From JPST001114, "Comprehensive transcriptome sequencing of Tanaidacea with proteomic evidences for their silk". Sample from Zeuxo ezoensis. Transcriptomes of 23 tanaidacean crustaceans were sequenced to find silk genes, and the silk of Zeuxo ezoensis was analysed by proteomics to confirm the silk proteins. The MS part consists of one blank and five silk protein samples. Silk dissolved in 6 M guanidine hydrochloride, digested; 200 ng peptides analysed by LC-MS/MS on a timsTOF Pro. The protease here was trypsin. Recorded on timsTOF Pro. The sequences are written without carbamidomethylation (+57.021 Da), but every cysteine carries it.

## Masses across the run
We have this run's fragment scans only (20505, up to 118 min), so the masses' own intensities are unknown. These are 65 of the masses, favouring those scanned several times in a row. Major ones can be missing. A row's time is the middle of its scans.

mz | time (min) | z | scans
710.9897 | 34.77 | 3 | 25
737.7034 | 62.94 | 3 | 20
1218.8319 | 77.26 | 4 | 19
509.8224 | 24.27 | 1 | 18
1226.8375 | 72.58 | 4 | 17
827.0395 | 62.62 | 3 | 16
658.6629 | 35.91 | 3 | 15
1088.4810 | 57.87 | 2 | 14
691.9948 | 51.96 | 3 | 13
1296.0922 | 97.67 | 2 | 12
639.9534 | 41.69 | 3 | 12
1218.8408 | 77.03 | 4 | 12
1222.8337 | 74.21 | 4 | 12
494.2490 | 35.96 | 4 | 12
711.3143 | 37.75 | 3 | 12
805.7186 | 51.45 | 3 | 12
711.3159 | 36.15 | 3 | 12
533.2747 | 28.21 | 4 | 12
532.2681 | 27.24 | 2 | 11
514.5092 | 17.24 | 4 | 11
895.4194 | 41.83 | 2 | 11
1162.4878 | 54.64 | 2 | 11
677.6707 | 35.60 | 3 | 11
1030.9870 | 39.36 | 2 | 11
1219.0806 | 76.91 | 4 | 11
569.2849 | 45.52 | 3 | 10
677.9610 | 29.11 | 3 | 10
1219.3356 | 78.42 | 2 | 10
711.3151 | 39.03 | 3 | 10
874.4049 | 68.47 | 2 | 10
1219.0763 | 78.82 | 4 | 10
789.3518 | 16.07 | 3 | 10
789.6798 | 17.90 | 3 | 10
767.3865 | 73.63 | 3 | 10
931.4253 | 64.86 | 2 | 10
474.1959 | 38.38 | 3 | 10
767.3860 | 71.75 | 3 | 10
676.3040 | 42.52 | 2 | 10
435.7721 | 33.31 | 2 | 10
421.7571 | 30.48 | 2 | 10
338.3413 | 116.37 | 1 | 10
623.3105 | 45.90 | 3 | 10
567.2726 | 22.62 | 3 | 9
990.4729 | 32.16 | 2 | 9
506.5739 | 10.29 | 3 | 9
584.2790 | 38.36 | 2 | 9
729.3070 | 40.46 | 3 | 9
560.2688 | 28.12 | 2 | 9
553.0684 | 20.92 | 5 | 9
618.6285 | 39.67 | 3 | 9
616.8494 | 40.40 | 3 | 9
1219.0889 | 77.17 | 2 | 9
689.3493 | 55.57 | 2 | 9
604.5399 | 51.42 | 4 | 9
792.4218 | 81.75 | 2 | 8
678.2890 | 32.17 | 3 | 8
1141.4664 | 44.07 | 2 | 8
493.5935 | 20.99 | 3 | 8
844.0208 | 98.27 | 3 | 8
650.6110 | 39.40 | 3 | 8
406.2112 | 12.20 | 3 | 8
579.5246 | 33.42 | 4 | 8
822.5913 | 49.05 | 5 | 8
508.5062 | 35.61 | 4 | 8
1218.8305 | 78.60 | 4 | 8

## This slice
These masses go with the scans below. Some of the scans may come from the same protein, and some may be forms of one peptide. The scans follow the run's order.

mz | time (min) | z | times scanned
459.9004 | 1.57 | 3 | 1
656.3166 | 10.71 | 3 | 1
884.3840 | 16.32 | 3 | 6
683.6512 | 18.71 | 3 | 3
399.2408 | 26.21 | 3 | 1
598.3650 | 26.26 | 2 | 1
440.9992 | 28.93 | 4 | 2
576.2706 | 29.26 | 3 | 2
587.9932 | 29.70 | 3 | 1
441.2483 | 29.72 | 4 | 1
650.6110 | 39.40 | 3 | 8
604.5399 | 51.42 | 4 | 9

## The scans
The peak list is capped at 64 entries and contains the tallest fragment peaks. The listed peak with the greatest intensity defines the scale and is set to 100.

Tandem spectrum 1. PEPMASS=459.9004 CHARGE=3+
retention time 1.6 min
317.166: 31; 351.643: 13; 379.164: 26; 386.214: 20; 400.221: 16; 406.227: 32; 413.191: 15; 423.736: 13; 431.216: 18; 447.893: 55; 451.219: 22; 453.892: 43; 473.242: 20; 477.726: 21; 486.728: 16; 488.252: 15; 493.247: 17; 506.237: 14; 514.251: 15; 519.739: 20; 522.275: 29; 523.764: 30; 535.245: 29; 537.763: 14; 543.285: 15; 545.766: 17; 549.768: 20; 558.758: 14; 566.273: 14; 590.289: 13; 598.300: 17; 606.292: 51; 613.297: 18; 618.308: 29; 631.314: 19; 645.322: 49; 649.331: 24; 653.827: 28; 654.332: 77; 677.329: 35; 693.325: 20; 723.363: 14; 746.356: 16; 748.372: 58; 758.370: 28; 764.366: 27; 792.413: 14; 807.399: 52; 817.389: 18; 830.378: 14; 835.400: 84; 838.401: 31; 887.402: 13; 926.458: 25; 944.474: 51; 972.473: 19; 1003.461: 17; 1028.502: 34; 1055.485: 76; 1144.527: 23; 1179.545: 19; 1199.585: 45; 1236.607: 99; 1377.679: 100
Peak assignments:
- y4, 406.227
- y5 +H, 543.285
- y8 +GAS, 758.370
- y12(2+), 618.308
- y13(2+) +A, 653.827
- b4, 386.214
- b5 +S, 473.242
- b7 +FG, 677.329
- b8 +A, 748.372
- b9 +S, 835.400
- b10 +H, 972.473
- b10(2+), 486.728
- b12 +TA, 1144.527
- y6-NH3, 613.297
- y11-NH3(2+), 566.273
- y13-NH3(2+), 645.322
- b9-H2O, 817.389
- b10-H2O(2+), 477.726
- b11-H2O, 1055.485
- p-H2O(3+), 453.892
- p, 1377.679
Best hit: AASRSFGASHTASK - 99%

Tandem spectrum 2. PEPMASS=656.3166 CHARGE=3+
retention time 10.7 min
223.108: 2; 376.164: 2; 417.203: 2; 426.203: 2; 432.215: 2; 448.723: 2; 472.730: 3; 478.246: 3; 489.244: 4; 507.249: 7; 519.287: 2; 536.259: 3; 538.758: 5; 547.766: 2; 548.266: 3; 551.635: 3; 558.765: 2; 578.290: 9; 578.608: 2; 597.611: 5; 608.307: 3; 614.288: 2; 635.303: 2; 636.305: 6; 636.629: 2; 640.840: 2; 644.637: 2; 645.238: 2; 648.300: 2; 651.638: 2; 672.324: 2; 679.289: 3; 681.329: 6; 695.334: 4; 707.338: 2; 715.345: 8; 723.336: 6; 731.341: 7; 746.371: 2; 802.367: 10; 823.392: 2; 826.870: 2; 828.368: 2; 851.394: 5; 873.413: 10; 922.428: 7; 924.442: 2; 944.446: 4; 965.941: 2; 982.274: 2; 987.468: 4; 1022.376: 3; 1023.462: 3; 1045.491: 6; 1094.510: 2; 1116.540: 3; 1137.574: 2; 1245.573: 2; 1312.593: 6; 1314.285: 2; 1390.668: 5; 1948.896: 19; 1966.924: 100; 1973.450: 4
Peak assignments:
- y5, 507.249
- y6 +A, 578.290
- y7 +H, 715.345
- y8 +S, 802.367
- y9 +A, 873.413
- y10 +A, 944.446
- y10(2+), 472.730
- y11 +T, 1045.491
- y12 +A, 1116.540
- y12(2+), 558.765
- y17(2+), 826.870
- b4, 478.246
- b6 +SA, 636.305
- b7 +S, 723.336
- b8 +Q, 851.394
- b8(2+), 426.203
- b9 +A, 922.428
- b10 +T, 1023.462
- b11 +A, 1094.510
- b11(2+), 547.766
- b14(2+) +ASH, 695.334
- y5-H2O, 489.244
- y13-NH3(2+), 614.288
- b8-H2O(2+), 417.203
- b11-H2O(2+), 538.758
- a6, 608.307
- p, 1966.924
Best hit: SRAYSASQATAASHAASSSR - 75% or something else - 25%

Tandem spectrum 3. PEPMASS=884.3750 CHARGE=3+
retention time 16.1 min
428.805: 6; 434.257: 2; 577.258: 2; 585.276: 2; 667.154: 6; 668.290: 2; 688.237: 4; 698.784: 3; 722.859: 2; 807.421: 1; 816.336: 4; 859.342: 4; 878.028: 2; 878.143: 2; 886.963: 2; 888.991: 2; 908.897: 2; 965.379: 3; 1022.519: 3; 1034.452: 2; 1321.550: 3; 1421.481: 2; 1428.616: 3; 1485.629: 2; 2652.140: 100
Peak assignments: nothing assigned
Best hit: unassigned

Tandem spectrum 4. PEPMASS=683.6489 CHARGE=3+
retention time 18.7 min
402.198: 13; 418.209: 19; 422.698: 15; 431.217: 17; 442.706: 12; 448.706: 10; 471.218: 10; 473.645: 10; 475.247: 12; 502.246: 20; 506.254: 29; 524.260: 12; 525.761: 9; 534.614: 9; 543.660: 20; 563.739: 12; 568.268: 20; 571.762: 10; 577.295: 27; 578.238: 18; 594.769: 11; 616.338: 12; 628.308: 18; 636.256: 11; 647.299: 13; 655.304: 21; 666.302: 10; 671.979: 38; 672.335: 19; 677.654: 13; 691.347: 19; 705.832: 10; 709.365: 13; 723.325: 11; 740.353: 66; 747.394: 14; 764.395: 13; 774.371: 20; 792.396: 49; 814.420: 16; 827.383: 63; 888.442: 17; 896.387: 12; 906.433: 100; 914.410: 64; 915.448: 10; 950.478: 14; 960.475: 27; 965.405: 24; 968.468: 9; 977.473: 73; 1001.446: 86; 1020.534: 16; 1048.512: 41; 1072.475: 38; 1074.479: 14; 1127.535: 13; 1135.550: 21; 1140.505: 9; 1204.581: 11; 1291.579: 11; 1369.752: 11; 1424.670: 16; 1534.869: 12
Peak assignments:
- y5, 506.254
- y6 +A, 577.295
- y7 +Y, 740.353
- y8 +S, 827.383
- y9 +S, 914.410
- y10 +S, 1001.446
- y11 +A, 1072.475
- b6, 691.347
- b7 +T, 792.396
- b8 +N, 906.433
- b9 +A, 977.473
- b10 +A, 1048.512
- b11 +S, 1135.550
- b11(2+), 568.268
- b13(2+) +SS, 655.304
- y7-NH3, 723.325
- y9-H2O(2+), 448.706
- b7-H2O, 774.371
- b12-H2O, 1204.581
- b13-H2O, 1291.579
- a7, 764.395
- p-H2O(3+), 677.654
Best hit: SFVRSNTNAASSSYAASNSK - 99%

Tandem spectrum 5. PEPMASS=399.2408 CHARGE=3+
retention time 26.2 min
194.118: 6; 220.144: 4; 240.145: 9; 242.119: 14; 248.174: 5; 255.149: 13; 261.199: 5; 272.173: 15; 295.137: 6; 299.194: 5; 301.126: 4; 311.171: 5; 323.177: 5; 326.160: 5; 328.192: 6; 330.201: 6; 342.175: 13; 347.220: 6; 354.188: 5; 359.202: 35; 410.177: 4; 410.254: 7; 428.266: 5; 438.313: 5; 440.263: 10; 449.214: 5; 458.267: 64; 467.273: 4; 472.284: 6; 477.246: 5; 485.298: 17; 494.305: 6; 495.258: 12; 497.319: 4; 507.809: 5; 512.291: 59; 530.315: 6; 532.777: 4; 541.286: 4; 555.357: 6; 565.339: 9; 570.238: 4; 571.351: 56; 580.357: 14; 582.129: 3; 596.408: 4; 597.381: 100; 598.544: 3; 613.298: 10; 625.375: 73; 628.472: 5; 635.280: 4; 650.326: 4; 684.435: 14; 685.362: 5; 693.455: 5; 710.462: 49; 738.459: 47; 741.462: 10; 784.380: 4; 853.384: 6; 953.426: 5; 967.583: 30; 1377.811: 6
Peak assignments:
- y2 +PR, 272.173
- y3 +S, 359.202
- y4 +V, 458.267
- y5 +L, 571.351
- y6 +L, 684.435
- y7 +G, 741.462
- b5, 512.291
- b6 +L, 625.375
- b7 +L, 738.459
- y2-NH3, 255.149
- y3-NH3, 342.175
- y4-H2O, 440.263
- b5-NH3, 495.258
- a6, 597.381
- a7, 710.462
Best hit: IRQGGLLVSPR - 99%

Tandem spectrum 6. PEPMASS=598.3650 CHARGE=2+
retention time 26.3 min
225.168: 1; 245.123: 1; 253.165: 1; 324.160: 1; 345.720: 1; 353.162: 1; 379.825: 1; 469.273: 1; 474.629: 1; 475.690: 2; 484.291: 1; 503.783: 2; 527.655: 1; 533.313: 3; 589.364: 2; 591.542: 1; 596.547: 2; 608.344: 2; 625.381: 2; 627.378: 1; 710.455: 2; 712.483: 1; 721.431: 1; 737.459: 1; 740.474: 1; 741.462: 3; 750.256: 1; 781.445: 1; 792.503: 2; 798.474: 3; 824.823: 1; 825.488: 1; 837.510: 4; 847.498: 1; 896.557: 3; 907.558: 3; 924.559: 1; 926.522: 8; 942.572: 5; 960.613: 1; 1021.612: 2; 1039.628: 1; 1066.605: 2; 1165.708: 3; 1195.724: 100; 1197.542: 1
Peak assignments:
- y7, 741.462
- y8 +G, 798.474
- b6, 625.381
- b9 +LVS, 924.559
- b10 +P, 1021.612
- y8-NH3, 781.445
- y10-NH3(2+), 533.313
- b2-NH3, 253.165
- b6-NH3, 608.344
- b7-NH3, 721.431
- p-H2O(2+), 589.364
- p, 1195.724
Best hit: IRQGGLLVSPR - 90%

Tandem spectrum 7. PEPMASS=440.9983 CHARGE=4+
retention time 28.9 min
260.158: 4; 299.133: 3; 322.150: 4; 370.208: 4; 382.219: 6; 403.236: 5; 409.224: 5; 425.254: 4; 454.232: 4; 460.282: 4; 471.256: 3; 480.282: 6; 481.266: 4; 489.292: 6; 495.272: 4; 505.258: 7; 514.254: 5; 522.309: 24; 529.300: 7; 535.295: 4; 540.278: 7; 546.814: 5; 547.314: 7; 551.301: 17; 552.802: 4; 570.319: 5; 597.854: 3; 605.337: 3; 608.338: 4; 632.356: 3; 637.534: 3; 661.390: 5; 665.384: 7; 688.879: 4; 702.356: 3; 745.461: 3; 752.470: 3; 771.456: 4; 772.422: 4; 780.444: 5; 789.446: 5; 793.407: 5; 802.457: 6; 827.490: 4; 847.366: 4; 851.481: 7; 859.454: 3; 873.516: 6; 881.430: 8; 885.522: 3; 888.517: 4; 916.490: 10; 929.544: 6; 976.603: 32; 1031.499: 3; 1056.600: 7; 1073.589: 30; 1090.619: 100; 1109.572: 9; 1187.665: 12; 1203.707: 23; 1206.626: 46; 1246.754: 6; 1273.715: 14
Peak assignments:
- y4, 522.309
- y7(2+) +LQR, 460.282
- y9 +NG, 1090.619
- y10 +I, 1203.707
- b3 +LQQ, 370.208
- b4 +T, 471.256
- y5-NH3, 661.390
- y6-NH3, 789.446
- y8-NH3(2+), 480.282
- y9-NH3, 1073.589
- y11-NH3, 1273.715
- b4-NH3, 454.232
- b5-H2O, 540.278
- internal QRP, 382.219
Best hit: LQQTSINGLQRPLHR - 99%

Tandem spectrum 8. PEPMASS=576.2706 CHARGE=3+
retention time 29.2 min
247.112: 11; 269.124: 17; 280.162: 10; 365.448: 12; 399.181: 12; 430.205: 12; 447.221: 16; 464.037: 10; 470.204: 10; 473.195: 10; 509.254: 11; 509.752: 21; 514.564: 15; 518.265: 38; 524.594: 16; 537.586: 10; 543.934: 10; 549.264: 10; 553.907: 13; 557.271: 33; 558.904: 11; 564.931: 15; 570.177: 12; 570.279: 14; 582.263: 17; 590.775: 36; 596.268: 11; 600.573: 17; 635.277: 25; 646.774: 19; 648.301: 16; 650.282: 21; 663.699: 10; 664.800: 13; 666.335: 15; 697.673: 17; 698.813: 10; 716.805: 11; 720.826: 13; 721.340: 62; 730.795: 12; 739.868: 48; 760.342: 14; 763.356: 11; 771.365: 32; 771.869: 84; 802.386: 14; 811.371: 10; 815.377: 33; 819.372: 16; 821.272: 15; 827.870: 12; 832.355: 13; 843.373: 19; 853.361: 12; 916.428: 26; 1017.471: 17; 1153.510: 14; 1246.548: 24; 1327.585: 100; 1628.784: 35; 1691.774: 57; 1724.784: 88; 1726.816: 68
Peak assignments:
- y5, 447.221
- y6 +A, 518.265
- y8 +HF, 802.386
- y9 +N, 916.428
- y10 +T, 1017.471
- y10(2+), 509.254
- y11(2+) +Y, 590.775
- y12 +M[Oxidation], 1327.585
- y13(2+) +L, 720.826
- y14(2+) +T, 771.365
- b7, 811.371
- y5-NH3, 430.205
- y7-NH3, 648.301
- y11-NH3(2+), 582.263
- b3-H2O, 269.124
- b10-H2O(2+), 596.268
Best hit: GQTLM[Oxidation]YTNHFAASGGR - 99%

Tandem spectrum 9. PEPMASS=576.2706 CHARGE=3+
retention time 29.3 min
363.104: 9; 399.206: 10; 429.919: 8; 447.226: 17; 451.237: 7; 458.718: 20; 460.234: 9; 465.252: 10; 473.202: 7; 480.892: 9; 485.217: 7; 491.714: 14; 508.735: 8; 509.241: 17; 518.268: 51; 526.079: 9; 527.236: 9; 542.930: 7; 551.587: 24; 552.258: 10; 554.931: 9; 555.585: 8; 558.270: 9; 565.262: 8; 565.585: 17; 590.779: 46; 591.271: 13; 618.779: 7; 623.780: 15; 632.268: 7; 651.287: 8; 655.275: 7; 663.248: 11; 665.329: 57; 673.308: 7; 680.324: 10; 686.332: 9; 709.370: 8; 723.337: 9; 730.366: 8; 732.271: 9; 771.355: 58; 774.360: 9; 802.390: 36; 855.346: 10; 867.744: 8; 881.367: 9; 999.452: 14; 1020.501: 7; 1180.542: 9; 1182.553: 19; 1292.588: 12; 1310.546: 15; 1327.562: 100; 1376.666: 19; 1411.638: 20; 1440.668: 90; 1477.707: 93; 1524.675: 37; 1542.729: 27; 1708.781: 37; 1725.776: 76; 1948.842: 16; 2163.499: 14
Same precursor as scan 8 and at about the same time. Shared peaks include that scan's y5, y6, y8, y10(2+), y11(2+), y12 and y14(2+).
Peak assignments:
- y5, 447.226
- y6 +A, 518.268
- y7 +F, 665.329
- y8 +H, 802.390
- y9(2+) +N, 458.718
- y10(2+) +T, 509.241
- y11 +Y, 1180.542
- y11(2+), 590.779
- y12 +M[Oxidation], 1327.562
- y13 +L, 1440.668
- y13(3+), 480.892
- y14(2+) +T, 771.355
- y10-H2O, 999.452
- y12-NH3, 1310.546
- y12-H2O(2+), 655.275
- y13-CH4SO, 1376.666
- y14-CH4SO, 1477.707
- y14-NH3, 1524.675
- b11-NH3(2+), 632.268
- p-CH4SO(3+), 554.931
Best hit: GQTLM[Oxidation]YTNHFAASGGR - 99%

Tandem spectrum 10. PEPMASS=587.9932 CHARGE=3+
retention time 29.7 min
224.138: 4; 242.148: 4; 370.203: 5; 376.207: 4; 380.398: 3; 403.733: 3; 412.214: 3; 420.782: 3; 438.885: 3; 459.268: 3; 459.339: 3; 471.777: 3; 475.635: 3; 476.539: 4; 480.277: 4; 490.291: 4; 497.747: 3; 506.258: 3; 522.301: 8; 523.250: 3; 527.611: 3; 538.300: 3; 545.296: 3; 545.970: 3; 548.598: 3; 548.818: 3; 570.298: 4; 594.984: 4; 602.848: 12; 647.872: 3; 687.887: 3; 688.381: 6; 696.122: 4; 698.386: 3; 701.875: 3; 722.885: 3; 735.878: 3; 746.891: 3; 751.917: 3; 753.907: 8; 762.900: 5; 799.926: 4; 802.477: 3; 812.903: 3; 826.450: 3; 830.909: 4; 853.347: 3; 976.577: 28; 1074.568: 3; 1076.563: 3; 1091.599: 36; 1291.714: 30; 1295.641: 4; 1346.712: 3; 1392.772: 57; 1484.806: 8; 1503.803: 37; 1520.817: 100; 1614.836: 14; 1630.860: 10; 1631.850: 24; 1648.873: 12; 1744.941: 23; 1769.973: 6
Against scan 7, the neutral mass is about 0.99 Da heavier. The peaks in common include scan 7's b3 and y4. Shifted by that mass: scan 7's y9 to 1091.599.
Peak assignments:
- y4, 522.301
- y6(2+) +QR, 403.733
- y8 +GL, 976.577
- y9 +N[Deamidated], 1091.599
- y10(2+) +I, 602.848
- y11 +S, 1291.714
- y12 +T, 1392.772
- y13 +Q, 1520.817
- y14 +Q, 1648.873
- b2 +LQ, 242.148
- b3 +Q, 370.203
- y8-NH3(2+), 480.277
- y9-NH3, 1074.568
- y12-H2O(2+), 687.887
- y12-NH3(2+), 688.381
- y13-NH3, 1503.803
- y13-H2O(2+), 751.917
- y14-H2O, 1630.860
- y14-NH3, 1631.850
- b2-H2O, 224.138
Best hit: LQQTSIN[Deamidated]GLQRPLHR - 98%

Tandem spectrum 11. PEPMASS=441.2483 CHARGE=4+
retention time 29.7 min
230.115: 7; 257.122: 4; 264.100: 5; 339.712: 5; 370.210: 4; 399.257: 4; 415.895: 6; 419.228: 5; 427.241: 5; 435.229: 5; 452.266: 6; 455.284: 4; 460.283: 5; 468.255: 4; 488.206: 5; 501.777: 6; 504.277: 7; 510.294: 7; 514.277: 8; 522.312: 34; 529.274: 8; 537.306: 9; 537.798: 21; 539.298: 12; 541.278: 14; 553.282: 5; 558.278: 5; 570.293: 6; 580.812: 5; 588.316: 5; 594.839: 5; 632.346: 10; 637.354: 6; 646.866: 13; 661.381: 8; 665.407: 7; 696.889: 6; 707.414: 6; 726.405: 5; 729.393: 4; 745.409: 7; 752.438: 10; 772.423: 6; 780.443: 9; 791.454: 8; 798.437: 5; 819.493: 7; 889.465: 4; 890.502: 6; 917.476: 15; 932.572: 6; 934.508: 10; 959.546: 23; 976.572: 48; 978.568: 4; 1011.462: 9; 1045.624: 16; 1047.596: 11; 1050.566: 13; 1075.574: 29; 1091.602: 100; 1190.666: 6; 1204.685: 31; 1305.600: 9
The same neutral mass as scan 10, at another charge and at about the same time. Recurring here: that scan's b3, y4, y8 and y9.
Peak assignments:
- y4, 522.312
- y5(2+) +R, 339.712
- y7(2+) +LQ, 460.283
- y8 +G, 976.572
- y9 +N[Deamidated], 1091.602
- y10 +I, 1204.685
- y12(2+) +TS, 696.889
- b3 +LQQ, 370.210
- b5 +TS, 558.278
- y5-NH3, 661.381
- y8-NH3, 959.546
- y9-NH3(2+), 537.798
- y11-H2O(2+), 637.354
- internal QQ, 257.122
Best hit: LQQTSIN[Deamidated]GLQRPLHR - 99%

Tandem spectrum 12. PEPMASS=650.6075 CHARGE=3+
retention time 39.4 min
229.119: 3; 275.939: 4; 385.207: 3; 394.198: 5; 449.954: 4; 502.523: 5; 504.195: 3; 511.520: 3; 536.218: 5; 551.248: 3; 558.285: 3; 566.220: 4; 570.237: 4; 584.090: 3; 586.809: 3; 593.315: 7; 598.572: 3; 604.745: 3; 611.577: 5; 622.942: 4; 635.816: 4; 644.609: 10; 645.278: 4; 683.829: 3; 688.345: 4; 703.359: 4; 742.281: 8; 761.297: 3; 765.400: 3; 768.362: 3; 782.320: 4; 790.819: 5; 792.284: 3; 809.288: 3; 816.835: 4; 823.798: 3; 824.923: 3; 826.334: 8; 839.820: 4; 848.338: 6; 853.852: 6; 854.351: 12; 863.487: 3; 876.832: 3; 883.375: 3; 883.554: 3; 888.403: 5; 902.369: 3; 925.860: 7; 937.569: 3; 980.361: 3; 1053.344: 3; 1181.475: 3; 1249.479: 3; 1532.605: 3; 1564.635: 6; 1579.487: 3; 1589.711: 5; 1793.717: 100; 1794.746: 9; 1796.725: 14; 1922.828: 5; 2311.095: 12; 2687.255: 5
Peak assignments: nothing assigned
Best hit: unknown

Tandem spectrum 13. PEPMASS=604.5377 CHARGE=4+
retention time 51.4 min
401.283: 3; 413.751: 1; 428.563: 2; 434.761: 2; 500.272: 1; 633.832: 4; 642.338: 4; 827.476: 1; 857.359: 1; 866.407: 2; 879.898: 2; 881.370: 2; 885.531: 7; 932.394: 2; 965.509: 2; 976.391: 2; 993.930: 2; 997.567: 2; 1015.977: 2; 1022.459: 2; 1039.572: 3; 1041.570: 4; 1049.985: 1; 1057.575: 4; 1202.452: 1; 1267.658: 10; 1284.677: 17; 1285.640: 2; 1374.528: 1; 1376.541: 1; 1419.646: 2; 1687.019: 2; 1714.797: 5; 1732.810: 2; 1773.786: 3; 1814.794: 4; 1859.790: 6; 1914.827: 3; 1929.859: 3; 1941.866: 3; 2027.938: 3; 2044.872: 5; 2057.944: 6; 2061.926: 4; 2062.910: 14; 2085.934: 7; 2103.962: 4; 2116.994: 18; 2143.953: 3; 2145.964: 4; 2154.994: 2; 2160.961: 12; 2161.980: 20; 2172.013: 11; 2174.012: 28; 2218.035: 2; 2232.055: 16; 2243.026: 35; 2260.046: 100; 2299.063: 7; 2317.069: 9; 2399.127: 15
Peak assignments: nothing assigned
Best hit: unidentified

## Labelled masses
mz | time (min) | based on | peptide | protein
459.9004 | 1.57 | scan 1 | AASRSFGASHTASK | Fibroin 2C (A0A8K1W4D4)
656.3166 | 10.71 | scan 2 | SRAYSASQATAASHAASSSR (uncertain) | -
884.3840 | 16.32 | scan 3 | unknown | -
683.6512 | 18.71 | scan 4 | SFVRSNTNAASSSYAASNSK | Fibroin 2C (A0A8K1W4D4)
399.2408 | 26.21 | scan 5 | IRQGGLLVSPR | Fibroin 2C (A0A8K1W4D4)
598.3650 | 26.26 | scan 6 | IRQGGLLVSPR | Fibroin 2C (A0A8K1W4D4)
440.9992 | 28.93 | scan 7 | LQQTSINGLQRPLHR | Fibroin 2C (A0A8K1W4D4)
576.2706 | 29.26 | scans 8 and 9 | GQTLM[Oxidation]YTNHFAASGGR | Fibroin 2C (A0A8K1W4D4)
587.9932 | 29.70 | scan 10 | LQQTSIN[Deamidated]GLQRPLHR | Fibroin 2C (A0A8K1W4D4)
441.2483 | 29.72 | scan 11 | LQQTSIN[Deamidated]GLQRPLHR | Fibroin 2C (A0A8K1W4D4)
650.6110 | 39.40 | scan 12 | unknown | -
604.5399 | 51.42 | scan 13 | unknown | -

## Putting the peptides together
- Scans 1, 4, 5, 6, 7, 8, 9, 10 and 11: 5 peptides of Fibroin 2C (A0A8K1W4D4, Zeuxo ezoensis). These scans cover residues 284-309, 332-347 and 659-692 of its 808 residues.